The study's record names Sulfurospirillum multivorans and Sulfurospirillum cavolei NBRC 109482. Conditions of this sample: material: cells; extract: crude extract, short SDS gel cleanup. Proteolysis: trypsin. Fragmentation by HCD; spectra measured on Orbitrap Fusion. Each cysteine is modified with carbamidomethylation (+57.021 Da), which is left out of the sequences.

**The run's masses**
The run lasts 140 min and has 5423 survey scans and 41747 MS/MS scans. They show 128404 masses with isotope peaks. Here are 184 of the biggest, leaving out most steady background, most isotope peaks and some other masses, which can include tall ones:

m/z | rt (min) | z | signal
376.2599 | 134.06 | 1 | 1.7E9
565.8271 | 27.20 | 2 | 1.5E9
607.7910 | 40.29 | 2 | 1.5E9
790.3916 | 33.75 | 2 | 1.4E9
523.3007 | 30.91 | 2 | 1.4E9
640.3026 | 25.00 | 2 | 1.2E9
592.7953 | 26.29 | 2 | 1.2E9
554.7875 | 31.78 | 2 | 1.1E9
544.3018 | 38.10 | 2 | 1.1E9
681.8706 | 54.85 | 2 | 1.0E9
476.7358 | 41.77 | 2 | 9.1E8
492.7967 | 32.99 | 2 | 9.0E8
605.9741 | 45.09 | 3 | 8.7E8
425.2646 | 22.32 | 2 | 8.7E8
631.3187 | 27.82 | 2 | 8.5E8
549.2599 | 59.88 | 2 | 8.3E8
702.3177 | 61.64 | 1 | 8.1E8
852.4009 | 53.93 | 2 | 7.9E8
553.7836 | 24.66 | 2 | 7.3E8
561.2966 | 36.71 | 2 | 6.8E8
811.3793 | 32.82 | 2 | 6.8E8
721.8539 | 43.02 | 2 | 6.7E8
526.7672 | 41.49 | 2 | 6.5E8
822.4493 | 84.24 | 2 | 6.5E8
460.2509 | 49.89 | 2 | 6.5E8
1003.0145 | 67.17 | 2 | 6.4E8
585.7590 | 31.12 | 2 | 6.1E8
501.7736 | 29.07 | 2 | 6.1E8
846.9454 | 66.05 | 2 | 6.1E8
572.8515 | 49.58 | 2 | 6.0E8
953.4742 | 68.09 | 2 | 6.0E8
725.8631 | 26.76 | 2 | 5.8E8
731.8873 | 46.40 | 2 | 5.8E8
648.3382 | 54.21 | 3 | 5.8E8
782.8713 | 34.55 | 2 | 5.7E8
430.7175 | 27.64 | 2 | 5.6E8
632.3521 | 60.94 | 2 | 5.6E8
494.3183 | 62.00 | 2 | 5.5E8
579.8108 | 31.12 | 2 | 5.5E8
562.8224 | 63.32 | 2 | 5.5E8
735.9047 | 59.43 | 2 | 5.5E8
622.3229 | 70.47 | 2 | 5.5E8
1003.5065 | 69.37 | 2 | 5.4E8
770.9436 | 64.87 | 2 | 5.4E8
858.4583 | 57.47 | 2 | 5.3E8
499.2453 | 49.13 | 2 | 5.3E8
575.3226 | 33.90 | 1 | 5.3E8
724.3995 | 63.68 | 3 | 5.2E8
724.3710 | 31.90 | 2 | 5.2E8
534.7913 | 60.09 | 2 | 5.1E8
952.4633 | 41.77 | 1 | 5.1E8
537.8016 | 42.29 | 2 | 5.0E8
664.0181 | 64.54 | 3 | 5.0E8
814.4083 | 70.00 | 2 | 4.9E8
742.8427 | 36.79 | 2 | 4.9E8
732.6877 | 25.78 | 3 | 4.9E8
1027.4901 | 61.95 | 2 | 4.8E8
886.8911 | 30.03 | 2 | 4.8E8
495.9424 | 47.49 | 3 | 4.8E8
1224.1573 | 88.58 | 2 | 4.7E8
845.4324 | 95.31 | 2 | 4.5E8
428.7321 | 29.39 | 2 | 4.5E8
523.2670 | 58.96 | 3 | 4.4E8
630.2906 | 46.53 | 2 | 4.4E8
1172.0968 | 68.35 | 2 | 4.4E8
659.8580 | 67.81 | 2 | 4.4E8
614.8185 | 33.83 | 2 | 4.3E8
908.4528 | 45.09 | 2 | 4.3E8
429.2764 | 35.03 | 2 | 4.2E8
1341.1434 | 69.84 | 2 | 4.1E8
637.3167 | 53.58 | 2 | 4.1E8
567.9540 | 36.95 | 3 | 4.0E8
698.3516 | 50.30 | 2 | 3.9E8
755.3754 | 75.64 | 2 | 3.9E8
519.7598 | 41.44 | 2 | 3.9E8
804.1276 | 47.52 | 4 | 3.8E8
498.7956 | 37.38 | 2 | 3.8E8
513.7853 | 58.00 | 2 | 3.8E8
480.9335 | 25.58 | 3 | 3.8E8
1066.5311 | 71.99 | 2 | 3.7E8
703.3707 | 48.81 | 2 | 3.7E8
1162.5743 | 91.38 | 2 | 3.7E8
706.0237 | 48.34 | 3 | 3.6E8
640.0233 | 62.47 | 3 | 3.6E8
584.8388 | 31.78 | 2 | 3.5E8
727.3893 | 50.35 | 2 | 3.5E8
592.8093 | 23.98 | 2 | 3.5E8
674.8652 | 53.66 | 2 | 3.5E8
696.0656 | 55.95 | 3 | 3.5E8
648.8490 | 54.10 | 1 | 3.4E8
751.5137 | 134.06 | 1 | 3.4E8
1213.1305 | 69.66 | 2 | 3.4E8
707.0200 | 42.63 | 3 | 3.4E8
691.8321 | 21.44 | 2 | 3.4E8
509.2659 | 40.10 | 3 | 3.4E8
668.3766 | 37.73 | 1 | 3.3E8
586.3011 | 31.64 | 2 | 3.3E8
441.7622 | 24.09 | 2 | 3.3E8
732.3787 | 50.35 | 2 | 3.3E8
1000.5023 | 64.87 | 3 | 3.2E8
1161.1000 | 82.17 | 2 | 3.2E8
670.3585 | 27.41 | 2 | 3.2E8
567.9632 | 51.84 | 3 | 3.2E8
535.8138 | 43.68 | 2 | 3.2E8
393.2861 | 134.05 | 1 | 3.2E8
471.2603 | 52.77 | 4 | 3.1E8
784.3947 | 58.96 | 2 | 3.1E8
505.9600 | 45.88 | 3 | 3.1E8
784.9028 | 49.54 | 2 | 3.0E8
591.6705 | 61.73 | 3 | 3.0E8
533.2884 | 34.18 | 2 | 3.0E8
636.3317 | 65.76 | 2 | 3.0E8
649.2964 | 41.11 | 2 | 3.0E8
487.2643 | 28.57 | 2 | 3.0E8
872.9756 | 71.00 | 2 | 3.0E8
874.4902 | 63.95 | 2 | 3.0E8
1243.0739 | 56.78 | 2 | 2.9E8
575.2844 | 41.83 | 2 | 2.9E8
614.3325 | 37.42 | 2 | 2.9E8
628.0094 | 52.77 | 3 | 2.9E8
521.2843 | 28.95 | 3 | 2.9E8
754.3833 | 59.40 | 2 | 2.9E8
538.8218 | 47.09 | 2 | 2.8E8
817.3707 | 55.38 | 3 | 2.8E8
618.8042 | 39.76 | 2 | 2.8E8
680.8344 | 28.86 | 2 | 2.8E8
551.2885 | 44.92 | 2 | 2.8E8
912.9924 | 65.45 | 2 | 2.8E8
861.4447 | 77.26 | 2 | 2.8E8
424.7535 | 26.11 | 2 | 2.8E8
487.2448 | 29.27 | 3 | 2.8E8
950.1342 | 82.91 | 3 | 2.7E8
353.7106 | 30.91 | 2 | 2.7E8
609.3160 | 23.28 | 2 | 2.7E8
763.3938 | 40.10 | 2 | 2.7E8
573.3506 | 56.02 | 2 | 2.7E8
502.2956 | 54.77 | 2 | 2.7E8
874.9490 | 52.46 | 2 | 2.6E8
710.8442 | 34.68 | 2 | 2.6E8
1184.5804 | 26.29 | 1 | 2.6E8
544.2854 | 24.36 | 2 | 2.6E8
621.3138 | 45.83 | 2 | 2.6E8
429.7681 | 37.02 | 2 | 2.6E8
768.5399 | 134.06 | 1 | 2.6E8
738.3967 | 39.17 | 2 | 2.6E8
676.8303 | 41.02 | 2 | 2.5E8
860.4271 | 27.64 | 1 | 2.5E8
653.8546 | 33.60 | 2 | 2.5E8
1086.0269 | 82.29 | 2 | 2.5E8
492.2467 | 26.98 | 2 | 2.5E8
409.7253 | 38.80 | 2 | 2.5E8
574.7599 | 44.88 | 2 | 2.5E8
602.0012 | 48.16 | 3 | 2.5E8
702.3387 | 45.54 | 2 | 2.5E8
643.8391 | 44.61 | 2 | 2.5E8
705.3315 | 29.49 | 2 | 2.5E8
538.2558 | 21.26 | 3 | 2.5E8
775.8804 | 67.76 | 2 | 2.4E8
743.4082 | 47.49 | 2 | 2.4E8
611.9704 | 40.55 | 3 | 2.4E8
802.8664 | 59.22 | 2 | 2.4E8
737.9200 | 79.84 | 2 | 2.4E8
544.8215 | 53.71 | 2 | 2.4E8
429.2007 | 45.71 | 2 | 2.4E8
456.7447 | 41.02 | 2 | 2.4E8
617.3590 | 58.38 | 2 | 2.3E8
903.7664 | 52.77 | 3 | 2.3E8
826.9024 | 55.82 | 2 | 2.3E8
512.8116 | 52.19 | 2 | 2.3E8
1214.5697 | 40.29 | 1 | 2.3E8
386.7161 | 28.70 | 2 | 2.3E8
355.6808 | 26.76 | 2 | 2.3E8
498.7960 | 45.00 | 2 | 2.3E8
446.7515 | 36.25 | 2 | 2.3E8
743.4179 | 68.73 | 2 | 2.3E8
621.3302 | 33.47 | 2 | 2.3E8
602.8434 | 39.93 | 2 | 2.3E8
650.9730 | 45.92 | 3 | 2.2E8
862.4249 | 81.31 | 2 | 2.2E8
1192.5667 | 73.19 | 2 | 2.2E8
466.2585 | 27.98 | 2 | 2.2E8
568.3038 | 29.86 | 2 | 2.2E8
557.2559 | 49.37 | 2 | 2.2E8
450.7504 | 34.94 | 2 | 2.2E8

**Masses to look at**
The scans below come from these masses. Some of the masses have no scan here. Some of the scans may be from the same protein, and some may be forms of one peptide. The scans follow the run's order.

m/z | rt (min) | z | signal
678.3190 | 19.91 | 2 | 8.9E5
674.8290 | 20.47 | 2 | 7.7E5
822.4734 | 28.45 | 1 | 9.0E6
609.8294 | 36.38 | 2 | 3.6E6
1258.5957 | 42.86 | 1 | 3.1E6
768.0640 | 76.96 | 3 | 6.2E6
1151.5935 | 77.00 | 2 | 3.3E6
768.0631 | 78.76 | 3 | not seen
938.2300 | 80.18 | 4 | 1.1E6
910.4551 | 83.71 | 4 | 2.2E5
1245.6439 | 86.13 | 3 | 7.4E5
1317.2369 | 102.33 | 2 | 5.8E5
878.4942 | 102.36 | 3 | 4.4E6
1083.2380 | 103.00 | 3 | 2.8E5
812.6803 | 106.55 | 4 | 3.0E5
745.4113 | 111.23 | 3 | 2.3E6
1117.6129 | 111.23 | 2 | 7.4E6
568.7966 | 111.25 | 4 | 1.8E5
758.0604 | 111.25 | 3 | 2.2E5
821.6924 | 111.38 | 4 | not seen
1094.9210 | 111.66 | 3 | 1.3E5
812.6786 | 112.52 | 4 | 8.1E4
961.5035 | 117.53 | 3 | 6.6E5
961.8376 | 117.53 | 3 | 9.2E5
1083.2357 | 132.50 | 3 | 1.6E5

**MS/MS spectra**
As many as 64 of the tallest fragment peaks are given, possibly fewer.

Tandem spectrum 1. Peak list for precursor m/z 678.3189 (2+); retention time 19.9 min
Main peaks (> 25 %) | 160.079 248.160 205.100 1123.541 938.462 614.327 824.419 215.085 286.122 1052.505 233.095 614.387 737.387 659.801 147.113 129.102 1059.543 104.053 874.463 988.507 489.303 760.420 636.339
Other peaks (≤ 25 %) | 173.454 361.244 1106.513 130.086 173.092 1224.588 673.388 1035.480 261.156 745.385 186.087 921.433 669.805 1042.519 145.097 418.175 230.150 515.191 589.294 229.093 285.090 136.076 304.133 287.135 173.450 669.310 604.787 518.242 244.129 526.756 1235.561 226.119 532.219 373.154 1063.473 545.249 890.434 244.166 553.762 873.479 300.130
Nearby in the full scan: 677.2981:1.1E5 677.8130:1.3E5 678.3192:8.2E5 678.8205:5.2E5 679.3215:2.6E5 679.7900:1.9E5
Interpreted peaks: Imm-M (104.053), y(1)-H2O (129.102), y(1)-NH3 (130.086), int. TA-CO (145.097), y(1) (147.113), int. TA (173.092), int. AN (186.087), a(2) (205.100), b(2)-H2O (215.085), int. NN (229.093), y(2)-H2O (230.150), b(2) (233.095), y(2) (248.160), b(3)-H2O (286.122), int. TAN (287.135), int. ANN (300.130), b(3) (304.133), y(3) (361.244), b(4) (418.175), y(4) (489.303), b(5)-NH3 (515.191), y(9)-NH3²⁺ (518.242), y(9)²⁺ (526.756), b(5) (532.219), y(10)-NH3²⁺ (553.762), y(5) (636.339), precursor-H2O²⁺ (669.310), precursor-NH3²⁺ (669.805), y(6)-CH4SO (673.388), y(6) (737.387), y(7)-CH4SO (760.420), y(7) (824.419), y(8)-CH4SO (874.463), y(8)-NH3 (921.433), y(8) (938.462), y(9)-CH4SO (988.507), y(9)-NH3 (1035.480), y(9) (1052.505), y(10)-CH4SO (1059.543), y(10)-NH3 (1106.513), y(10) (1123.541), y(11) (1224.588)
Best match: MTANNSTM(ox)QITK
Est. probability: 99%
Alternatives: none in contention
From: Diheme cytochrome c (SMUL_2192, A0AA86AMC4)

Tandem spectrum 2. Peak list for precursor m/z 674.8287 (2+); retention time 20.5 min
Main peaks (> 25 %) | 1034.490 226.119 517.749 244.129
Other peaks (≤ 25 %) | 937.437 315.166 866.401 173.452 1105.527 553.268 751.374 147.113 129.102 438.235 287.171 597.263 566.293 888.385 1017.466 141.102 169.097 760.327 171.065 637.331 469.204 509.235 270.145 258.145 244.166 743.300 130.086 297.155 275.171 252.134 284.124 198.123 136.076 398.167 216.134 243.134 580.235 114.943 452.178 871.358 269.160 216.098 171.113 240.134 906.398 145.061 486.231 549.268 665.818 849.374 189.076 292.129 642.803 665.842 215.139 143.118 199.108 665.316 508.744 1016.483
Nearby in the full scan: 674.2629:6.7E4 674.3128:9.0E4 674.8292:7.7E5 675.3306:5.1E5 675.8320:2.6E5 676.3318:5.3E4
Interpreted peaks: y(1)-H2O (129.102), y(1)-NH3 (130.086), Imm-Y (136.076), int. AP-CO (141.102), int. VA-CO (143.118), b(2) (145.061), y(1) (147.113), int. AP (169.097), int. VA (171.113), a(3) (216.134), b(3)-H2O (226.119), int. APA (240.134), b(3) (244.129), y(2)-NH3 (258.145), y(2) (275.171), int. PAD (284.124), a(4) (287.171), int. QY (292.129), b(4)-H2O (297.155), b(4) (315.166), int. PADN (398.167), y(3) (438.235), int. PADNA (469.204), y(9)-H2O²⁺ (508.744), y(9)-NH3²⁺ (509.235), y(9)²⁺ (517.749), y(4)-NH3 (549.268), y(10)²⁺ (553.268), y(4) (566.293), int. PADNAQ (597.263), y(5) (637.331), precursor-H2O²⁺ (665.818), y(6) (751.374), y(7)-NH3 (849.374), y(7) (866.401), y(8) (937.437), y(9)-H2O (1016.483), y(9)-NH3 (1017.466), y(9) (1034.490), y(10) (1105.527)
Best match: GSVAPADNAQYQK
Est. probability: 99%
Alternatives: none in contention
From: Diheme cytochrome c (SMUL_2192, A0AA86AMC4)

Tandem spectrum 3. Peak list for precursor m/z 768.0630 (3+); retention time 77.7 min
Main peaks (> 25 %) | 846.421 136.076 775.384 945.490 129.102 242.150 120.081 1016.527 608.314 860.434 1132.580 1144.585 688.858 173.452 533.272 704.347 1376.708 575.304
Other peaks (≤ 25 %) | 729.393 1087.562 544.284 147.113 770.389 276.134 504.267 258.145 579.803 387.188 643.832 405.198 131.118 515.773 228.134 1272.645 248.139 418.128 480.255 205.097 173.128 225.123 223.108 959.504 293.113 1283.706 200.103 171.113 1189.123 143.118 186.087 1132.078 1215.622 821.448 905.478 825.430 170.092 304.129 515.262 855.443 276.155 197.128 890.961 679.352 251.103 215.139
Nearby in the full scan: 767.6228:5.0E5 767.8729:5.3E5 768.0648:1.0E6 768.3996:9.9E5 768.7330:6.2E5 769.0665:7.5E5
Interpreted peaks: Imm-F (120.081), y(1)-H2O (129.102), int. VA-CO (143.118), y(1) (147.113), int. VA (171.113), int. GAG (186.087), int. PV (197.128), int. AGA (200.103), b(2) (205.097), int. VAG (228.134), int. AAV (242.150), y(2)-H2O (258.145), y(2) (276.155), y(3)-H2O (387.188), y(3) (405.198), y(4) (504.267), b(6)-H2O (515.262), b(6) (533.272), y(11)²⁺ (544.284), y(5) (575.304), y(13)²⁺ (608.314), y(6) (704.347), b(8) (729.393), y(7) (775.384), y(8) (846.421), b(9) (860.434), y(9) (945.490), b(10) (959.504), y(10) (1016.527), b(12) (1087.562), y(12) (1144.585), b(14) (1215.622), y(14) (1272.645)
Best match: FGVSAAPVMVAGAGAAVAAEAVEEK
Est. probability: 99%
Alternatives: none in contention
From: Large ribosomal subunit protein bL12 (rplL, A0AA86DYU0)

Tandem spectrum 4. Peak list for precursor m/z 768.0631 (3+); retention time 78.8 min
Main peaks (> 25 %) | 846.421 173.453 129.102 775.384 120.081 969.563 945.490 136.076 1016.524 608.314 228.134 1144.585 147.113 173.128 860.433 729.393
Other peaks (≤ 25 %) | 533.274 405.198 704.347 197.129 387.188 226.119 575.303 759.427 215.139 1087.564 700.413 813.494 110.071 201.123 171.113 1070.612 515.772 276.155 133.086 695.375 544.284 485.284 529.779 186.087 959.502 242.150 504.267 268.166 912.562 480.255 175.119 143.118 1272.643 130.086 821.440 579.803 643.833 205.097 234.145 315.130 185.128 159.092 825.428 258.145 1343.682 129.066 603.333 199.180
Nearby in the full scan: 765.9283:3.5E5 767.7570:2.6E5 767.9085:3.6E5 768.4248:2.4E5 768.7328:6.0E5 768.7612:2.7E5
The same precursor as scan 3. Recurring here: that scan's y(7), y(8), y(9), y(10), y(11)²⁺, y(12), y(13)²⁺ and y(14).
Interpreted peaks: Imm-F (120.081), int. AG (129.066), y(1)-H2O (129.102), y(1)-NH3 (130.086), int. VA-CO (143.118), y(1) (147.113), int. VA (171.113), int. GAG (186.087), int. PV (197.129), b(2) (205.097), int. VAG (228.134), int. AAV (242.150), y(2)-H2O (258.145), int. APV (268.166), y(2) (276.155), y(3)-H2O (387.188), y(3) (405.198), y(4) (504.267), b(6) (533.274), y(11)²⁺ (544.284), y(5) (575.303), y(13)²⁺ (608.314), y(6) (704.347), b(8) (729.393), y(7) (775.384), y(8) (846.421), b(9) (860.433), y(9) (945.490), b(10) (959.502), y(10) (1016.524), b(12) (1087.564), y(12) (1144.585), y(14) (1272.643), y(15) (1343.682)
Best match: FGVSAAPVMVAGAGAAVAAEAVEEK
Est. probability: 99%
Alternatives: none in contention
From: Large ribosomal subunit protein bL12 (rplL, A0AA86DYU0)

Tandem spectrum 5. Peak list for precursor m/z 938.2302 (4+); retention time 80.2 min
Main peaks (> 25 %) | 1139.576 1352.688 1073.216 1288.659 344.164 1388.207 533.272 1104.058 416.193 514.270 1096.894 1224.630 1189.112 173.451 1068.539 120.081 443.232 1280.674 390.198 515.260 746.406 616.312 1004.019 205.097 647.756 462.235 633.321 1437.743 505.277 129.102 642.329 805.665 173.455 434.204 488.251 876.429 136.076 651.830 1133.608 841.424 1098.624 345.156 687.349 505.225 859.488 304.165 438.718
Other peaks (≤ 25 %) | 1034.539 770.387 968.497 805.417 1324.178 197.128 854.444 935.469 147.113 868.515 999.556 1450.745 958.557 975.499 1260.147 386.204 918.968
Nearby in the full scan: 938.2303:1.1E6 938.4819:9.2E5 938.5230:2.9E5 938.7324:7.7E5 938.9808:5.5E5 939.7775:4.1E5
Relative to scan 4, the neutral mass is about 1447.72 Da heavier. Recurring here: scan 4's b(2), b(6) and y(1).
Interpreted peaks: Imm-F (120.081), y(1)-H2O (129.102), y(1) (147.113), int. PV (197.128), b(2) (205.097), b(3) (304.165), int. PVM(ox) (344.164), y(4) (390.198), int. PVM(ox)V (443.232), b(5) (462.235), y(5) (505.225), a(6) (505.277), int. PVM(ox)VA (514.270), b(6)-H2O (515.260), b(6) (533.272), y(6) (633.321), y(7) (746.406), y(15)²⁺ (854.444), y(8) (859.488), b(9) (876.429), y(16)²⁺ (918.968), y(9) (958.557), y(17)²⁺ (968.497), b(10) (975.499), y(18)²⁺ (1004.019), y(19)²⁺ (1068.539), y(32)³⁺ (1073.216), y(33)³⁺ (1096.894), y(20)²⁺ (1104.058), y(21)²⁺ (1139.576), y(22)²⁺ (1189.112), y(23)²⁺ (1224.630), y(24)²⁺ (1260.147), y(25)²⁺ (1288.659), y(26)²⁺ (1324.178), y(27)²⁺ (1352.688), y(28)²⁺ (1388.207), y(29)²⁺ (1437.743), y(13) (1450.745)
Best match: FGVSAAPVM(ox)VAGAGAAVAAEAVEEKTEFDVILKDGGEK
Est. probability: 99%
Alternatives: none in contention
From: Large ribosomal subunit protein bL12 (rplL, A0AA86DYU0)

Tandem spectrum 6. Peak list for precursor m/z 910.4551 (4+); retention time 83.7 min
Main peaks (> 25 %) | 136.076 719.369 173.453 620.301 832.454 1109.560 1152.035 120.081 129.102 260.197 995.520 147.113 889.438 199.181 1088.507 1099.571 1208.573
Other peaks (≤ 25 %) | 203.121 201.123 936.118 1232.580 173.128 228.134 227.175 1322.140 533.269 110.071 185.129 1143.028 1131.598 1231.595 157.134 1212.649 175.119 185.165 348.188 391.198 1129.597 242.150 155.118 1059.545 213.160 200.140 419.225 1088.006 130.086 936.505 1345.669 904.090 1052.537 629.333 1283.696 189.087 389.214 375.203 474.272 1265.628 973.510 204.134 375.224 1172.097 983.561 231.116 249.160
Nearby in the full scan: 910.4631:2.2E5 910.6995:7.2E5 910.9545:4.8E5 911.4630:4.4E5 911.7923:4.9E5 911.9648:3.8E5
Interpreted peaks: Imm-H (110.071), Imm-F (120.081), y(1)-H2O (129.102), y(1)-NH3 (130.086), Imm-Y (136.076), y(1) (147.113), int. LS-CO (173.128), int. LV-CO (185.165), int. IL-CO (199.181), int. NL-CO (200.140), int. LS (201.123), a(2) (203.121), y(2) (204.134), int. LV (213.160), int. IL (227.175), int. NL (228.134), b(2) (231.116), int. QI (242.150), y(4) (348.188), int. LNY (391.198), y(5) (419.225), y(6) (533.269), y(7) (620.301), y(8) (719.369), y(9) (832.454), b(26)³⁺ (936.118), y(10) (995.520), b(21)²⁺ (1088.006), b(21)²⁺ M+1 (1088.507), y(11) (1109.560), b(22)-H2O²⁺ (1143.028), b(22)²⁺ (1152.035), b(23)²⁺ (1208.573), b(25)²⁺ (1322.140)
Best match: VMGNLSDHFGTDASLGKVESEQILNYLVSNAGSGK selected as M+1
Est. probability: 90%
Alternatives: none in contention
From: Diheme cytochrome c (SMUL_2192, A0AA86AMC4)

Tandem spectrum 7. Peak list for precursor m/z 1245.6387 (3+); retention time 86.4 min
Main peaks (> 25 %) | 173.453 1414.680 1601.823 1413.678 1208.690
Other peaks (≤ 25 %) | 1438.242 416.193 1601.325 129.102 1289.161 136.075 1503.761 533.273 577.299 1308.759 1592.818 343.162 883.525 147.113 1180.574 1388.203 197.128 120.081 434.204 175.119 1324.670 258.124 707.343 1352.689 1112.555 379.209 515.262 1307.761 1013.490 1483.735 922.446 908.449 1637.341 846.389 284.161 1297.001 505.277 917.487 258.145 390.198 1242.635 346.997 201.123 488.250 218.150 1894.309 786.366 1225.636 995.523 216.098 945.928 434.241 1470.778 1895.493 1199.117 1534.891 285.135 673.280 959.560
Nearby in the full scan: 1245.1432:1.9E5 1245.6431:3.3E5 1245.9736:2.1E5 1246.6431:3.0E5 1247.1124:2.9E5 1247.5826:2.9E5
Interpreted peaks: Imm-F (120.081), y(1)-H2O (129.102), y(1) (147.113), y(2)-H2O (258.145), y(4) (390.198), a(6) (505.277), b(6)-H2O (515.262), b(6) (533.273), y(27)²⁺ (1352.689), y(28)²⁺ (1388.203), y(32)-NH3²⁺ (1592.818), y(32)²⁺ (1601.325), y(32)²⁺ M+1 (1601.823)
Best match: FGVSAAPVMVAGAGAAVAAEAVEEKTEFDVILKDGGEK selected as M+1
Est. probability: 60%
Alternatives: another sequence or form (40%)
From: Large ribosomal subunit protein bL12 (rplL, A0AA86DYU0), if the peptide is right

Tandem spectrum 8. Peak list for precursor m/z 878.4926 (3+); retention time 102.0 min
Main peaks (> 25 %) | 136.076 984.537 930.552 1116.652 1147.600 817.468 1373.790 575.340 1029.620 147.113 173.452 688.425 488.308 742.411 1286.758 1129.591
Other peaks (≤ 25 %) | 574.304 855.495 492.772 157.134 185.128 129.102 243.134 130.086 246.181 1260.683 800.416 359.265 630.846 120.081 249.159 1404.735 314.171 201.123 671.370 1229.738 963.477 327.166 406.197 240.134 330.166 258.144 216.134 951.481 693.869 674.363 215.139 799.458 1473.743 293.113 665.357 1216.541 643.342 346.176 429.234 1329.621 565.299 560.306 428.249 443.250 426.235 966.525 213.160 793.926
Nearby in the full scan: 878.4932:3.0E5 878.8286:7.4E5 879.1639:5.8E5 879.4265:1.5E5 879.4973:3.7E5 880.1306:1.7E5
Interpreted peaks: y(1)-H2O (129.102), y(1)-NH3 (130.086), Imm-Y (136.076), y(1) (147.113), a(2) (157.134), b(2) (185.128), int. IS (201.123), int. VL (213.160), int. LE-CO (215.139), int. SK (216.134), int. ISG-H2O (240.134), int. LE (243.134), y(2) (246.181), int. ISG (258.144), int. EY (293.113), int. ELS (330.166), y(3) (359.265), int. LEY (406.197), b(8)²⁺ (428.249), int. SVLE (429.234), int. LELS (443.250), y(4) (488.308), b(9)²⁺ (492.772), b(10)-H2O²⁺ (565.299), b(10)²⁺ (574.304), y(5) (575.340), b(11)²⁺ (630.846), b(6) (643.342), b(12)-H2O²⁺ (665.357), b(12)²⁺ (674.363), y(6) (688.425), b(13)-H2O²⁺ (693.869), b(7) (742.411), b(15)-H2O²⁺ (793.926), y(7)-H2O (799.458), y(7) (817.468), b(8) (855.495), y(8) (930.552), b(9)-H2O (966.525), b(9) (984.537), y(9) (1029.620), y(10) (1116.652), b(10)-H2O (1129.591), b(10) (1147.600), y(11) (1229.738), b(11) (1260.683), y(12) (1286.758), y(13) (1373.790), b(13) (1404.735)
Best match: AISKQDVLEYISGLSVLELSELVK
Est. probability: 99%
Alternatives: none in contention
From: Large ribosomal subunit protein bL12 (rplL, A0AA86DYU0)

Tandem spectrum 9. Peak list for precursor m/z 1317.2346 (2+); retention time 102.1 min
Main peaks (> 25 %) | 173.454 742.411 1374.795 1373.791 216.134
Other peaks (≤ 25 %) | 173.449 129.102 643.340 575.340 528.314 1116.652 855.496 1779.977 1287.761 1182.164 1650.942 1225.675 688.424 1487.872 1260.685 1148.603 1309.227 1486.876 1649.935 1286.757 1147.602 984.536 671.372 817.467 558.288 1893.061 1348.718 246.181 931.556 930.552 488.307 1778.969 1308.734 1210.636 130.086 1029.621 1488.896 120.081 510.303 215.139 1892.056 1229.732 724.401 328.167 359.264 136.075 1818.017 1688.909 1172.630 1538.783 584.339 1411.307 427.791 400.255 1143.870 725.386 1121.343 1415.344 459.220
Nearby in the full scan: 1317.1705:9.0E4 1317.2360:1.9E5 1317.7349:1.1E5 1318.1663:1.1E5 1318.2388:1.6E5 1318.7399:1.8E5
The same neutral mass as scan 8, in a different charge state and at about the same time. Shared peaks include that scan's y(6), y(7), y(8), y(9), y(10), y(11), y(12) and y(13).
Interpreted peaks: y(1)-H2O (129.102), y(1)-NH3 (130.086), Imm-Y (136.075), int. SK (216.134), y(2) (246.181), y(3) (359.264), b(4) (400.255), int. SKQD (459.220), y(4) (488.307), b(5)-H2O (510.303), b(5) (528.314), y(5) (575.340), b(6) (643.340), y(6) (688.424), b(7)-H2O (724.401), b(7)-NH3 (725.386), b(7) (742.411), y(7) (817.467), b(8) (855.496), y(8) (930.552), y(8) M+1 (931.556), b(9) (984.536), y(9) (1029.621), y(10) (1116.652), b(10) (1147.602), b(10) M+1 (1148.603), y(11) (1229.732), b(11) (1260.685), y(12) (1286.757), y(12) M+1 (1287.761), precursor-NH3²⁺ (1308.734), precursor-NH3²⁺ M+1 (1309.227), y(13) (1373.791), y(13) M+1 (1374.795), y(14) (1486.876), y(14) M+1 (1487.872), y(15) (1649.935), y(15) M+1 (1650.942), y(16) (1778.969), y(17) (1892.056), y(17) M+1 (1893.061)
Best match: AISKQDVLEYISGLSVLELSELVK
Est. probability: 99%
Alternatives: none in contention
From: Large ribosomal subunit protein bL12 (rplL, A0AA86DYU0)

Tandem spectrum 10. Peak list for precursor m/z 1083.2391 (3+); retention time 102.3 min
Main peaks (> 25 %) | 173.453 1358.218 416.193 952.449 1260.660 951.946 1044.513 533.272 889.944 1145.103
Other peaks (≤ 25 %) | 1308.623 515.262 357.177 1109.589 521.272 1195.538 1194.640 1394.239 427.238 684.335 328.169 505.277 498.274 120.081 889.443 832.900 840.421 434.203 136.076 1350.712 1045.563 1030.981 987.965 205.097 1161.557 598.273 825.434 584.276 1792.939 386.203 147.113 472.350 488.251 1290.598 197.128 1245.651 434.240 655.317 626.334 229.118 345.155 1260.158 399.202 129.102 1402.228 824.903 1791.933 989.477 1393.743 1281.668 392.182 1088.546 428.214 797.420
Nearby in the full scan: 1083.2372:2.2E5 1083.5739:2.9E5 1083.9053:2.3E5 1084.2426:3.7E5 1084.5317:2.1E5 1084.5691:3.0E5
Against scan 4, this peptide measures about 945.53 Da heavier. The peaks in common include that scan's b(2), b(6) and y(1). Shifted by that mass: that scan's y(3) to 1350.712 (y(11) here), y(8) to 1791.933 (y(16) here).
Interpreted peaks: Imm-F (120.081), y(1)-H2O (129.102), y(1) (147.113), b(2) (205.097), int. PVM (328.169), int. PVMV (427.238), y(4) (472.350), int. PVMVA (498.274), a(6) (505.277), b(6)-H2O (515.262), b(6) (533.272), y(14)²⁺ (825.434), y(20)²⁺ (1045.563), y(22)²⁺ (1109.589), y(23)²⁺ (1145.103), y(24)²⁺ (1194.640), y(25)²⁺ (1260.158), y(11) (1350.712), y(27)²⁺ (1358.218), y(28)²⁺ (1393.743), y(28)²⁺ M+1 (1394.239), y(16) (1791.933), y(16) M+1 (1792.939)
Best match: FGVSAAPVMVAGAGAAVAAEAVEEKTEFDVILK
Est. probability: 90%
Alternatives: none in contention
From: Large ribosomal subunit protein bL12 (rplL, A0AA86DYU0)

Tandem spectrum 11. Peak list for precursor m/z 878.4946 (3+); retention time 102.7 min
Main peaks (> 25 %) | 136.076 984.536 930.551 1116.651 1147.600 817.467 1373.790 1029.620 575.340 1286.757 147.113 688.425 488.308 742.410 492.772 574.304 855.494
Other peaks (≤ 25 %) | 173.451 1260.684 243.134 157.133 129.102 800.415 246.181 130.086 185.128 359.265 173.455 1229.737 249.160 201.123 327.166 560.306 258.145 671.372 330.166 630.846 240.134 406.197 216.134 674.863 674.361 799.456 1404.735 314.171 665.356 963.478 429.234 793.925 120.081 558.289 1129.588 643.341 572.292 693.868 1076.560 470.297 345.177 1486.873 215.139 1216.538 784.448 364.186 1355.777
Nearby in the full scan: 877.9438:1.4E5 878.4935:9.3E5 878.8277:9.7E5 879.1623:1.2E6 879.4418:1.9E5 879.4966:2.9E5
Same precursor as scan 8. Shared peaks include scan 8's y(6), y(7), y(8), y(9), y(10), y(11), y(12) and y(13).
Interpreted peaks: y(1)-H2O (129.102), y(1)-NH3 (130.086), Imm-Y (136.076), y(1) (147.113), a(2) (157.133), b(2) (185.128), int. IS (201.123), int. LE-CO (215.139), int. SK (216.134), int. ISG-H2O (240.134), int. LE (243.134), y(2) (246.181), int. ISG (258.145), int. ELS (330.166), int. SGLS (345.177), y(3) (359.265), int. YIS (364.186), int. LEY (406.197), int. SVLE (429.234), y(4)-H2O (470.297), y(4) (488.308), b(9)²⁺ (492.772), b(10)²⁺ (574.304), y(5) (575.340), b(11)²⁺ (630.846), b(6) (643.341), b(12)-H2O²⁺ (665.356), b(12)²⁺ (674.361), b(12)²⁺ M+1 (674.863), y(6) (688.425), b(13)-H2O²⁺ (693.868), b(7) (742.410), b(15)-H2O²⁺ (793.925), y(7)-H2O (799.456), y(7) (817.467), b(8) (855.494), y(8) (930.551), b(9) (984.536), y(9) (1029.620), y(10) (1116.651), b(10)-H2O (1129.588), b(10) (1147.600), y(11) (1229.737), b(11) (1260.684), y(12) (1286.757), y(13)-H2O (1355.777), y(13) (1373.790), b(13) (1404.735), y(14) (1486.873)
Best match: AISKQDVLEYISGLSVLELSELVK
Est. probability: 99%
Alternatives: none in contention
From: Large ribosomal subunit protein bL12 (rplL, A0AA86DYU0)

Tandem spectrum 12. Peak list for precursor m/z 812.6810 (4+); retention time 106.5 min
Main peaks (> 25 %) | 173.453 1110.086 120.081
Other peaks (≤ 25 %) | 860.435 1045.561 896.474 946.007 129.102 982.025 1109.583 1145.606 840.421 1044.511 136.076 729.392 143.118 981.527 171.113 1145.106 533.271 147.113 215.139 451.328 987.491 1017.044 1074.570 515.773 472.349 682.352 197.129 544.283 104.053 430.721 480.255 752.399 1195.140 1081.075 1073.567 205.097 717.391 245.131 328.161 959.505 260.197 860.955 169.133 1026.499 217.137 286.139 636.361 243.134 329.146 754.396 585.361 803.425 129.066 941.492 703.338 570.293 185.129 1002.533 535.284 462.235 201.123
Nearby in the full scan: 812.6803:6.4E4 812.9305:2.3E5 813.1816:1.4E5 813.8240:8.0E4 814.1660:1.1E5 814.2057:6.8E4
The same neutral mass as scan 10, at another charge, but 4 min later. Shared peaks include scan 10's b(2), b(6), y(1), y(4), y(20)²⁺, y(22)²⁺ and y(23)²⁺.
Interpreted peaks: Imm-M (104.053), Imm-F (120.081), y(1)-H2O (129.102), y(1) (147.113), b(2) (205.097), y(2) (260.197), b(5) (462.235), y(4) (472.349), b(6) (533.271), b(8) (729.392), y(13)-NH3²⁺ (752.399), b(9) (860.435), y(15)²⁺ (860.955), y(16)²⁺ (896.474), b(10)-H2O (941.492), y(17)²⁺ (946.007), b(10) (959.505), y(18)²⁺ (981.527), y(18)²⁺ M+1 (982.025), y(19)²⁺ (1017.044), y(20)²⁺ (1045.561), y(21)²⁺ (1081.075), y(22)²⁺ (1109.583), y(22)²⁺ M+1 (1110.086), y(23)²⁺ (1145.106), y(23)²⁺ M+1 (1145.606)
Best match: FGVSAAPVMVAGAGAAVAAEAVEEKTEFDVILK
Est. probability: 99%
Alternatives: none in contention
From: Large ribosomal subunit protein bL12 (rplL, A0AA86DYU0)

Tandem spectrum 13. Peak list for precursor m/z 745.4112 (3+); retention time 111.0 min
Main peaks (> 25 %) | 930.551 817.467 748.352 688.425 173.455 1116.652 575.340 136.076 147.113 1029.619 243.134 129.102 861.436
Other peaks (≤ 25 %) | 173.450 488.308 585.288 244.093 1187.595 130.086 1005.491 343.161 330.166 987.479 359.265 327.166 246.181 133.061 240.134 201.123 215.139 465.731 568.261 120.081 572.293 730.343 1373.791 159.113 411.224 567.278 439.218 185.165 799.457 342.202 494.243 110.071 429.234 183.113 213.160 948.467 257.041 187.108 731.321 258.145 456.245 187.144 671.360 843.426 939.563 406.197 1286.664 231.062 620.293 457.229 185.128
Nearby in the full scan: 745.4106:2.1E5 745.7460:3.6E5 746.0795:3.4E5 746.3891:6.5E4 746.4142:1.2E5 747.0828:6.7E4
Compared with scan 9, the neutral mass is about 399.24 Da lighter. Shared peaks include that scan's y(4), y(5), y(6), y(7), y(8), y(9), y(10) and y(13). Moved by the same mass: scan 9's b(6) to 244.093 (b(2) here), b(7) to 343.161 (b(3) here), b(8) to 456.245 (b(4) here), b(9) to 585.288 (b(5) here), b(10) to 748.352 (b(6) here).
Interpreted peaks: y(1)-H2O (129.102), y(1)-NH3 (130.086), Imm-Y (136.076), y(1) (147.113), int. SV-CO (159.113), int. IS-H2O (183.113), int. VL-CO (185.165), int. SV (187.108), int. IS (201.123), int. VL (213.160), int. LE-CO (215.139), int. ISG-H2O (240.134), int. LE (243.134), b(2) (244.093), y(2) (246.181), int. ISG (258.145), int. ELS (330.166), int. VLE (342.202), b(3) (343.161), y(3) (359.265), int. LEY (406.197), int. SVLE (429.234), b(4)-NH3 (439.218), b(4) (456.245), int. DVLE (457.229), y(4) (488.308), b(5)-H2O (567.278), b(5)-NH3 (568.261), y(5) (575.340), b(5) (585.288), y(6) (688.425), b(6)-H2O (730.343), b(6)-NH3 (731.321), b(6) (748.352), y(7)-H2O (799.457), y(7) (817.467), b(7)-H2O (843.426), b(7) (861.436), y(8) (930.551), b(8) (948.467), b(9)-H2O (987.479), b(9) (1005.491), y(9) (1029.619), y(10) (1116.652), b(11)-H2O (1187.595), b(12)-H2O (1286.664), y(13) (1373.791)
Best match: QDVLEYISGLSVLELSELVK
Est. probability: 99%
Alternatives: none in contention
From: Large ribosomal subunit protein bL12 (rplL, A0AA86DYU0)

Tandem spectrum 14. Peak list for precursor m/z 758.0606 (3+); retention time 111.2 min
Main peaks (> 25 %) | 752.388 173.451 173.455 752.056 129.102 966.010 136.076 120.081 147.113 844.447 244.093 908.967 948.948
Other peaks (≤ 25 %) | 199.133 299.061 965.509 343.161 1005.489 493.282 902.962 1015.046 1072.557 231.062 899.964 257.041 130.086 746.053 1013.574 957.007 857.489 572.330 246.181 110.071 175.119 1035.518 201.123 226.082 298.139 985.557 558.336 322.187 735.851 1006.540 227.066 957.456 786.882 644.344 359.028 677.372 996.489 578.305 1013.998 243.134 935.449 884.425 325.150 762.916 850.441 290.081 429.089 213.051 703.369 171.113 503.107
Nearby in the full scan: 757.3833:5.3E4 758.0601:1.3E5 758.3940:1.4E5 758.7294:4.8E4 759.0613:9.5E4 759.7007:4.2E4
Interpreted peaks: y(1)-H2O (129.102), y(1)-NH3 (130.086), Imm-Y (136.076), y(1) (147.113), int. GL (171.113), int. IS (201.123), b(2)-H2O (226.082), b(2)-NH3 (227.066), int. LE (243.134), b(2) (244.093), y(2) (246.181), b(3)-H2O (325.150), b(3) (343.161), precursor-H2O³⁺ (752.056), precursor-NH3³⁺ (752.388), y(14)²⁺ (762.916), y(15)²⁺ (844.447), y(16)-H2O²⁺ (899.964), y(16)²⁺ (908.967), y(17)²⁺ (965.509), y(17)²⁺ M+1 (966.010), b(9) (1005.489), y(18)²⁺ (1015.046), y(19)²⁺ (1072.557)
Best match: QDVLEYISGLSVLELSELVK + a calcium ion in place of two protons (+37.947 Da) (site open)
Est. probability: 40%
Alternatives: another sequence or form (60%)
From: Large ribosomal subunit protein bL12 (rplL, A0AA86DYU0), if the peptide is right

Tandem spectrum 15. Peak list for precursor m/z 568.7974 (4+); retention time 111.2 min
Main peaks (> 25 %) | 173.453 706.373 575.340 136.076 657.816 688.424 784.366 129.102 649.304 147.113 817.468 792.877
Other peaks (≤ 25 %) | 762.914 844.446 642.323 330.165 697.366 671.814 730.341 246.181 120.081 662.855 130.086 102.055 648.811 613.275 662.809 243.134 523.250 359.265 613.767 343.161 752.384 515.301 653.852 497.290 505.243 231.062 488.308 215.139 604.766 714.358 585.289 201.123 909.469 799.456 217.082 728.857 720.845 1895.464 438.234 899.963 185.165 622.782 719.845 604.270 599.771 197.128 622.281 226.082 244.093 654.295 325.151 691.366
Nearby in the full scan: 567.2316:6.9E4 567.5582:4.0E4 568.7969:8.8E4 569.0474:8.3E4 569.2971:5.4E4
Against scan 13, the neutral mass is about 37.95 Da heavier. The peaks in common include scan 13's b(3), b(5), y(1), y(2), y(3), y(4), y(5) and y(6).
Interpreted peaks: Imm-E (102.055), y(1)-H2O (129.102), y(1)-NH3 (130.086), Imm-Y (136.076), y(1) (147.113), int. IS (201.123), int. LE-CO (215.139), int. SE (217.082), b(2)-H2O (226.082), int. LE (243.134), b(2) (244.093), y(2) (246.181), b(3)-H2O (325.151), int. LSE (330.165), b(3) (343.161), y(3) (359.265), b(4)-H2O (438.234), y(4) (488.308), y(5) (575.340), b(5) (585.289), y(12)-H2O²⁺ (653.852), y(12)²⁺ (662.855), y(6) (688.424), y(13)-H2O²⁺ (697.366), y(13)²⁺ (706.373), b(6)-H2O (730.341), y(14)²⁺ (762.914), y(15)²⁺ (844.446), y(16)-H2O²⁺ (899.963)
Best match: QDVLEYISGLSVLELSELVK with a calcium ion in place of two protons (+37.947 Da) (unlocalised)
Est. probability: 90%
Alternatives: none in contention
From: Large ribosomal subunit protein bL12 (rplL, A0AA86DYU0)

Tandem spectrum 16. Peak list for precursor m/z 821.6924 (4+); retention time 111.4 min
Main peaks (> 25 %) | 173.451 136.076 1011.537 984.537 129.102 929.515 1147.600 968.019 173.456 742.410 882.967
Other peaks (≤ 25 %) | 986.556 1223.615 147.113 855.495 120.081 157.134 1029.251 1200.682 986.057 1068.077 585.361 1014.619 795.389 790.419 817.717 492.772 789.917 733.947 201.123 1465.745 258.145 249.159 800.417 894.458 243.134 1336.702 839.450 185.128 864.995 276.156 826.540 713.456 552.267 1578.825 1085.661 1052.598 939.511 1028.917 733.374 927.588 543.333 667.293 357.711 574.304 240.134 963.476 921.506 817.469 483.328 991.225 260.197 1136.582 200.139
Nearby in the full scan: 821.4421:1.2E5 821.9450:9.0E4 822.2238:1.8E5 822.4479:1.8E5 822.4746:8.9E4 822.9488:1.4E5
Interpreted peaks: Imm-F (120.081), y(1)-H2O (129.102), Imm-Y (136.076), y(1) (147.113), a(2) (157.134), b(2) (185.128), int. IS (201.123), int. LE (243.134), y(2)-H2O (258.145), y(2) (276.156), b(9)²⁺ (492.772), y(4) (552.267), b(10)²⁺ (574.304), y(5) (667.293), y(12)²⁺ (733.374), b(7) (742.410), y(13)²⁺ (789.917), y(13)²⁺ M+1 (790.419), y(6) (795.389), y(14)²⁺ (839.450), b(8) (855.495), y(15)²⁺ (882.967), y(7) (894.458), y(16)²⁺ (939.511), y(17)²⁺ (968.019), b(9) (984.537), y(18)²⁺ (1011.537), y(19)²⁺ (1068.077), y(9) (1136.582), b(10) (1147.600), y(10) (1223.615), y(11) (1336.702), y(12) (1465.745), y(13) (1578.825)
Best match: AISKQDVLEYISGLSVLELSELVKDFEEK selected as M+2
Est. probability: 99%
Alternatives: none in contention
From: Large ribosomal subunit protein bL12 (rplL, A0AA86DYU0)

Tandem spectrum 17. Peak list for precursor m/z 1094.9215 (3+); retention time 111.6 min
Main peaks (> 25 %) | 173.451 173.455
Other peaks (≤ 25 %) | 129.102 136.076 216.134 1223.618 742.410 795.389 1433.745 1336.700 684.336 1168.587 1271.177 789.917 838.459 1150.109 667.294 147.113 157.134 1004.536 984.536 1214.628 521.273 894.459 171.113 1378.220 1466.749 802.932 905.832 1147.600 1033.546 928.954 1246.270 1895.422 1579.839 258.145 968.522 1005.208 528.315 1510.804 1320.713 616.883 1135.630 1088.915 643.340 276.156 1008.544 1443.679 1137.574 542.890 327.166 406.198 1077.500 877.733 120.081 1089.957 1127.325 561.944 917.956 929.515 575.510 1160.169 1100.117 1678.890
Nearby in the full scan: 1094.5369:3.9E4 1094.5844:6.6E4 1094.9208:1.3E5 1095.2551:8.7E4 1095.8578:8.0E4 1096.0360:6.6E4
Interpreted peaks: Imm-F (120.081), y(1)-H2O (129.102), Imm-Y (136.076), y(1) (147.113), a(2) (157.134), y(2)-H2O (258.145), y(2) (276.156), int. LEY (406.198), b(5) (528.315), b(6) (643.340), y(5) (667.294), b(7) (742.410), y(13)²⁺ (789.917), y(6) (795.389), b(15)²⁺ (802.932), y(7) (894.459), b(9) (984.536), precursor-NH3³⁺ (1088.915), b(10) (1147.600), y(10) (1223.618), y(11) (1336.700)
Best match: AISKQDVLEYISGLSVLELSELVKDFEEK selected as M+1
Est. probability: 99%
Alternatives: none in contention
From: Large ribosomal subunit protein bL12 (rplL, A0AA86DYU0)

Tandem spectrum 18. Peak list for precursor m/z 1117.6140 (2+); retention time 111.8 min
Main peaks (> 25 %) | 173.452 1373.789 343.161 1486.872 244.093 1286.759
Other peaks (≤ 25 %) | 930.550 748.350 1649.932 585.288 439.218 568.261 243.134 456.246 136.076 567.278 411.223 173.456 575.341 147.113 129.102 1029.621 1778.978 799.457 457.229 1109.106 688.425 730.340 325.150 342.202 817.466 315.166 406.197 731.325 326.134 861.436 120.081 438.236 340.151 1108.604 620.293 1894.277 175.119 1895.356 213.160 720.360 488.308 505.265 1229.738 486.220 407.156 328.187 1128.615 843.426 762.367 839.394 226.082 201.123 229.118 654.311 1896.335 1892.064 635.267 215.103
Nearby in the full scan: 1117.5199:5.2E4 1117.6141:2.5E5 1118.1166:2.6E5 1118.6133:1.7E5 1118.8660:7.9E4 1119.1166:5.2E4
Same neutral mass as scan 13, at another charge. Recurring here: scan 13's y(1), y(4), y(5), y(6), y(7), y(8), y(9) and y(13).
Interpreted peaks: y(1)-H2O (129.102), Imm-Y (136.076), y(1) (147.113), int. IS (201.123), int. VL (213.160), int. DV (215.103), b(2)-H2O (226.082), int. LE (243.134), b(2) (244.093), a(3) (315.166), b(3)-H2O (325.150), b(3)-NH3 (326.134), int. DVL (328.187), int. VLE (342.202), b(3) (343.161), int. LEY (406.197), b(4)-H2O (438.236), b(4)-NH3 (439.218), b(4) (456.246), int. DVLE (457.229), y(4) (488.308), int. VLEY (505.265), b(5)-H2O (567.278), b(5)-NH3 (568.261), y(5) (575.341), b(5) (585.288), y(6) (688.425), a(6) (720.360), b(6)-H2O (730.340), b(6)-NH3 (731.325), b(6) (748.350), y(7)-H2O (799.457), y(7) (817.466), b(7)-H2O (843.426), b(7) (861.436), y(8) (930.550), y(9) (1029.621), precursor-H2O²⁺ (1108.604), precursor-NH3²⁺ (1109.106), y(11) (1229.738), y(12) (1286.759), y(13) (1373.789), y(14) (1486.872), y(15) (1649.932), y(16) (1778.978), y(17) (1892.064)
Best match: QDVLEYISGLSVLELSELVK
Est. probability: 99%
Alternatives: none in contention
From: Large ribosomal subunit protein bL12 (rplL, A0AA86DYU0)

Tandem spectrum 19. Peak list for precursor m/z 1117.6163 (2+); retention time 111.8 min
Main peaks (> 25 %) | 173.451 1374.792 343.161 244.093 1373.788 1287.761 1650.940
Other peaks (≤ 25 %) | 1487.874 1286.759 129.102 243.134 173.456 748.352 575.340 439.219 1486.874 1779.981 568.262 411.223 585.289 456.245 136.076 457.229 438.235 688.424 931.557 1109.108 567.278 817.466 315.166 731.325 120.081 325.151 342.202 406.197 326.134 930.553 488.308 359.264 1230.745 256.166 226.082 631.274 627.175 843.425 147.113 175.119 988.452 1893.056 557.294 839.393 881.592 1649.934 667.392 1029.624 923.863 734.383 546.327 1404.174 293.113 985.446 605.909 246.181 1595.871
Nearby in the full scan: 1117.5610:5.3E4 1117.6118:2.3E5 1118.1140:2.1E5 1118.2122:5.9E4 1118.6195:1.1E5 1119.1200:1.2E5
The same precursor as scan 18 and at about the same time. Recurring here: scan 18's y(6), y(7), y(8), y(9), y(12), y(13), y(14) and y(15).
Interpreted peaks: y(1)-H2O (129.102), Imm-Y (136.076), y(1) (147.113), b(2)-H2O (226.082), int. LE (243.134), b(2) (244.093), y(2) (246.181), int. EY (293.113), a(3) (315.166), b(3)-H2O (325.151), b(3)-NH3 (326.134), int. VLE (342.202), b(3) (343.161), y(3) (359.264), int. LEY (406.197), b(4)-H2O (438.235), b(4)-NH3 (439.219), b(4) (456.245), int. DVLE (457.229), y(4) (488.308), a(5) (557.294), b(5)-H2O (567.278), b(5)-NH3 (568.262), y(5) (575.340), b(5) (585.289), y(6) (688.424), b(6)-NH3 (731.325), b(6) (748.352), y(7) (817.466), b(7)-H2O (843.425), y(8) (930.553), y(9) (1029.624), precursor-NH3²⁺ (1109.108), y(12) (1286.759), y(12) M+1 (1287.761), y(13) (1373.788), y(14) (1486.874), y(14) M+1 (1487.874), y(15) (1649.934)
Best match: QDVLEYISGLSVLELSELVK
Est. probability: 99%
Alternatives: none in contention
From: Large ribosomal subunit protein bL12 (rplL, A0AA86DYU0)

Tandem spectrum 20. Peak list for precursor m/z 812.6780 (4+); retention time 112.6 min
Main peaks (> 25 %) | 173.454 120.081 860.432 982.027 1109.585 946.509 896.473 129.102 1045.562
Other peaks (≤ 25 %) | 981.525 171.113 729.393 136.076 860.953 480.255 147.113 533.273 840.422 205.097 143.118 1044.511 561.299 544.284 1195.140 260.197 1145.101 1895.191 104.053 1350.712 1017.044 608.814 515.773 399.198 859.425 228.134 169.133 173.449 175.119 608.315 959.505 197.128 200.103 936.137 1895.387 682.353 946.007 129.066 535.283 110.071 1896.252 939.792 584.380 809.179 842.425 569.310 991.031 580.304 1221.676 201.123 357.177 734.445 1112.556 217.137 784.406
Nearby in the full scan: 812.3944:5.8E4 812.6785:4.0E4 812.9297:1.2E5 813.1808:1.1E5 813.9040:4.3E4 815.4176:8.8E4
Same precursor as scan 12, but 6 min later. Shared peaks include that scan's y(15)²⁺, y(16)²⁺, y(17)²⁺, y(18)²⁺, y(19)²⁺, y(20)²⁺, y(22)²⁺ and y(23)²⁺.
Interpreted peaks: Imm-M (104.053), Imm-F (120.081), int. AG (129.066), y(1)-H2O (129.102), int. VA-CO (143.118), y(1) (147.113), int. PV-CO (169.133), int. VA (171.113), int. PV (197.128), int. AGA (200.103), b(2) (205.097), int. VAG (228.134), y(2) (260.197), b(6) (533.273), b(8) (729.393), y(6) (734.445), b(9)-H2O (842.425), b(9) (860.432), y(15)²⁺ (860.953), y(16)²⁺ (896.473), y(17)²⁺ (946.007), b(10) (959.505), y(18)²⁺ (981.525), y(18)²⁺ M+1 (982.027), y(19)²⁺ (1017.044), y(20)²⁺ (1045.562), y(22)²⁺ (1109.585), y(23)²⁺ (1145.101), y(10) (1221.676), y(11) (1350.712)
Best match: FGVSAAPVMVAGAGAAVAAEAVEEKTEFDVILK
Est. probability: 99%
Alternatives: none in contention
From: Large ribosomal subunit protein bL12 (rplL, A0AA86DYU0)

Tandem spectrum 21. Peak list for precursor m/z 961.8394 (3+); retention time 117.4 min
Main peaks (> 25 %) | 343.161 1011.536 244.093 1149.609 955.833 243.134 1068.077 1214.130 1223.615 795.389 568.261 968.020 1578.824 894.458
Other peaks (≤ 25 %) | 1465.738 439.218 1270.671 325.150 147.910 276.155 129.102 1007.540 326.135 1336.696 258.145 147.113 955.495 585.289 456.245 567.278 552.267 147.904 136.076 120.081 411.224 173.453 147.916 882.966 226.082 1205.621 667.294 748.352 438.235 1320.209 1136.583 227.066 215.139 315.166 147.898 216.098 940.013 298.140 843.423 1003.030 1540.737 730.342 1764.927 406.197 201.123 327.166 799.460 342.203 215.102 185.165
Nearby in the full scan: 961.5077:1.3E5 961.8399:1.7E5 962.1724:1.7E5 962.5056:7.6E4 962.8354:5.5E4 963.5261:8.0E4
Interpreted peaks: Imm-F (120.081), y(1)-H2O (129.102), Imm-Y (136.076), y(1) (147.113), int. IS (201.123), int. DV (215.102), int. LE-CO (215.139), a(2) (216.098), b(2)-H2O (226.082), b(2)-NH3 (227.066), int. LE (243.134), b(2) (244.093), y(2)-H2O (258.145), y(2) (276.155), a(3) (315.166), b(3)-H2O (325.150), b(3)-NH3 (326.135), int. VLE (342.203), b(3) (343.161), int. LEY (406.197), b(4)-H2O (438.235), b(4)-NH3 (439.218), b(4) (456.245), y(4) (552.267), b(5)-H2O (567.278), b(5)-NH3 (568.261), b(5) (585.289), y(5) (667.294), b(6)-H2O (730.342), b(6) (748.352), y(6) (795.389), b(7)-H2O (843.423), y(15)²⁺ (882.966), y(7) (894.458), precursor-H2O³⁺ (955.495), precursor-NH3³⁺ (955.833), y(17)²⁺ (968.020), y(18)-NH3²⁺ (1003.030), y(8) (1007.540), y(18)²⁺ (1011.536), y(19)²⁺ (1068.077), y(9) (1136.583), y(20)²⁺ (1149.609), y(21)²⁺ (1214.130), y(10) (1223.615), y(22)²⁺ (1270.671), y(23)²⁺ (1320.209), y(11) (1336.696), y(12) (1465.738), y(13) (1578.824), y(15) (1764.927)
Best match: QDVLEYISGLSVLELSELVKDFEEK selected as M+1
Est. probability: 99%
Alternatives: none in contention
From: Large ribosomal subunit protein bL12 (rplL, A0AA86DYU0)

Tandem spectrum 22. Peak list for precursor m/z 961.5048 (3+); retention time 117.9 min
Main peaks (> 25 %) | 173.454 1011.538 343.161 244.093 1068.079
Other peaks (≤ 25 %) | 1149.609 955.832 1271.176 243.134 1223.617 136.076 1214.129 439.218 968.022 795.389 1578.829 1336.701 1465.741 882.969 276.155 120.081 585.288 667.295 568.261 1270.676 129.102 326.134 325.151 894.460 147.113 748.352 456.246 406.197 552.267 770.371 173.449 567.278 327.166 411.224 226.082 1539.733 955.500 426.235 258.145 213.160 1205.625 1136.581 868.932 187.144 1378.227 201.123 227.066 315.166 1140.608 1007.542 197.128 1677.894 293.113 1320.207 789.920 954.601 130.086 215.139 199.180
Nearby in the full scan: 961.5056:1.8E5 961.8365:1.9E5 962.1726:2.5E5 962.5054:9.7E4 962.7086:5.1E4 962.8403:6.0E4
Compared with scan 19, the neutral mass is about 648.27 Da heavier. Shared peaks include scan 19's b(2), b(3), b(4), b(5), b(6) and y(1). Moved by the same mass: scan 19's y(2) to 894.460 (y(7) here), y(3) to 1007.542 (y(8) here), y(4) to 1136.581 (y(9) here), y(5) to 1223.617 (y(10) here), y(6) to 1336.701 (y(11) here).
Interpreted peaks: Imm-F (120.081), y(1)-H2O (129.102), y(1)-NH3 (130.086), Imm-Y (136.076), y(1) (147.113), int. IS (201.123), int. VL (213.160), int. LE-CO (215.139), b(2)-H2O (226.082), b(2)-NH3 (227.066), int. LE (243.134), b(2) (244.093), y(2)-H2O (258.145), y(2) (276.155), int. EY (293.113), a(3) (315.166), b(3)-H2O (325.151), b(3)-NH3 (326.134), b(3) (343.161), int. LEY (406.197), b(4)-NH3 (439.218), b(4) (456.246), y(4) (552.267), b(5)-H2O (567.278), b(5)-NH3 (568.261), b(5) (585.288), y(5) (667.295), b(6) (748.352), y(13)²⁺ (789.920), y(6) (795.389), y(15)²⁺ (882.969), y(7) (894.460), precursor-H2O³⁺ (955.500), precursor-NH3³⁺ (955.832), y(17)²⁺ (968.022), y(8) (1007.542), y(18)²⁺ (1011.538), y(19)²⁺ (1068.079), y(9) (1136.581), y(20)-H2O²⁺ (1140.608), y(20)²⁺ (1149.609), y(21)²⁺ (1214.129), y(10) (1223.617), y(22)²⁺ (1270.676), y(22)²⁺ M+1 (1271.176), y(23)²⁺ (1320.207), y(11) (1336.701), y(12) (1465.741), y(13) (1578.829), y(14) (1677.894)
Best match: QDVLEYISGLSVLELSELVKDFEEK
Est. probability: 99%
Alternatives: none in contention
From: Large ribosomal subunit protein bL12 (rplL, A0AA86DYU0)

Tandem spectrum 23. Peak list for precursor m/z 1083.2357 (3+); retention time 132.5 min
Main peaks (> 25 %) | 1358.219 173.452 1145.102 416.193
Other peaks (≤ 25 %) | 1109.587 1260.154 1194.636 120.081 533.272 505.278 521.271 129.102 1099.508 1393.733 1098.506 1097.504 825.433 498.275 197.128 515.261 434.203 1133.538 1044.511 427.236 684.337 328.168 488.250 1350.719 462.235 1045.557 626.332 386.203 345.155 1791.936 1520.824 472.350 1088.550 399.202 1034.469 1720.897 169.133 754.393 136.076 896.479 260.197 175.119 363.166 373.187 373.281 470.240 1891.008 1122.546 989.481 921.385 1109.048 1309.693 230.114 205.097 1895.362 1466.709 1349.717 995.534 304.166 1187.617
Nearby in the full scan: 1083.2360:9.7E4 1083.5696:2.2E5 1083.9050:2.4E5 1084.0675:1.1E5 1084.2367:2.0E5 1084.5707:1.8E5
Same neutral mass as scan 20, at another charge, but 20 min later. Recurring here: scan 20's b(2), b(6), y(2), y(11), y(16)²⁺, y(20)²⁺, y(22)²⁺ and y(23)²⁺.
Interpreted peaks: Imm-F (120.081), y(1)-H2O (129.102), int. PV-CO (169.133), int. PV (197.128), b(2) (205.097), int. SAA (230.114), y(2) (260.197), b(3) (304.166), int. PVM (328.168), b(4)-H2O (373.187), y(3) (373.281), int. PVMV (427.236), b(5) (462.235), y(4) (472.350), int. PVMVA (498.275), a(6) (505.278), b(6)-H2O (515.261), b(6) (533.272), y(14)²⁺ (825.433), y(16)²⁺ (896.479), y(20)²⁺ (1045.557), y(22)²⁺ (1109.587), y(23)²⁺ (1145.102), y(24)²⁺ (1194.636), y(25)²⁺ (1260.154), y(26)²⁺ (1309.693), y(27)-NH3²⁺ (1349.717), y(11) (1350.719), y(27)²⁺ (1358.219), y(28)²⁺ (1393.733), y(13) (1520.824), y(15) (1720.897), y(16) (1791.936), y(17) (1891.008)
Best match: FGVSAAPVMVAGAGAAVAAEAVEEKTEFDVILK
Est. probability: 99%
Alternatives: none in contention
From: Large ribosomal subunit protein bL12 (rplL, A0AA86DYU0)

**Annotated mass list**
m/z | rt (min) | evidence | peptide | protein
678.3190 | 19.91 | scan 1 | MTANNSTM(ox)QITK | Diheme cytochrome c (A0AA86AMC4)
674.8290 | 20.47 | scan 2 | GSVAPADNAQYQK | Diheme cytochrome c (A0AA86AMC4)
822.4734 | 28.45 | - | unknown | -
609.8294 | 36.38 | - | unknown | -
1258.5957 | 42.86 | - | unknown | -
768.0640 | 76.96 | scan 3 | FGVSAAPVMVAGAGAAVAAEAVEEK | rplL
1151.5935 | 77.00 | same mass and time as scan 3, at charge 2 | FGVSAAPVMVAGAGAAVAAEAVEEK | rplL
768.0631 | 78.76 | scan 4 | FGVSAAPVMVAGAGAAVAAEAVEEK | rplL
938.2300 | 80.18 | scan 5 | FGVSAAPVM(ox)VAGAGAAVAAEAVEEKTEFDVILKDGGEK | rplL
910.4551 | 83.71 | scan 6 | VMGNLSDHFGTDASLGKVESEQILNYLVSNAGSGK selected as M+1 | Diheme cytochrome c (A0AA86AMC4)
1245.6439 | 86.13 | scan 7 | FGVSAAPVMVAGAGAAVAAEAVEEKTEFDVILKDGGEK selected as M+1 (uncertain) | rplL, if the peptide is right
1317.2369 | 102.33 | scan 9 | AISKQDVLEYISGLSVLELSELVK | rplL
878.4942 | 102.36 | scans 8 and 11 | AISKQDVLEYISGLSVLELSELVK | rplL
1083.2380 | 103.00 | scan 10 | FGVSAAPVMVAGAGAAVAAEAVEEKTEFDVILK | rplL
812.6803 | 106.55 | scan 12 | FGVSAAPVMVAGAGAAVAAEAVEEKTEFDVILK | rplL
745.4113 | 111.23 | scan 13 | QDVLEYISGLSVLELSELVK | rplL
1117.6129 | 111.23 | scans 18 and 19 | QDVLEYISGLSVLELSELVK | rplL
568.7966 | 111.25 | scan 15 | QDVLEYISGLSVLELSELVK + a calcium ion in place of two protons (+37.947 Da) (site open) | rplL
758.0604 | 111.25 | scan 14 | QDVLEYISGLSVLELSELVK and a calcium ion in place of two protons (+37.947 Da), position not fixed by the fragments (only a guess) | rplL, if the peptide is right
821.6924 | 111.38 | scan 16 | AISKQDVLEYISGLSVLELSELVKDFEEK selected as M+2 | rplL
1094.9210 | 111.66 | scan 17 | AISKQDVLEYISGLSVLELSELVKDFEEK selected as M+1 | rplL
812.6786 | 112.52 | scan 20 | FGVSAAPVMVAGAGAAVAAEAVEEKTEFDVILK | rplL
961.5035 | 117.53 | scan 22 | QDVLEYISGLSVLELSELVKDFEEK | rplL
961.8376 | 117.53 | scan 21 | QDVLEYISGLSVLELSELVKDFEEK selected as M+1 | rplL
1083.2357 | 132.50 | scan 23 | FGVSAAPVMVAGAGAAVAAEAVEEKTEFDVILK | rplL

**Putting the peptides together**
- Scans 1, 2 and 6: 3 peptides of Diheme cytochrome c (SMUL_2192, A0AA86AMC4). These scans cover residues 18-30 and 52-98 of its 151 residues.
- Scans 3, 4, 5, 8, 9, 10, 11, 12, 13, 15, 16, 17, 18, 19, 20, 21, 22 and 23: 7 peptides of Large ribosomal subunit protein bL12 (rplL, A0AA86DYU0). These scans cover residues 2-68 of its 124 residues. Scans 7 and 14 may belong here too.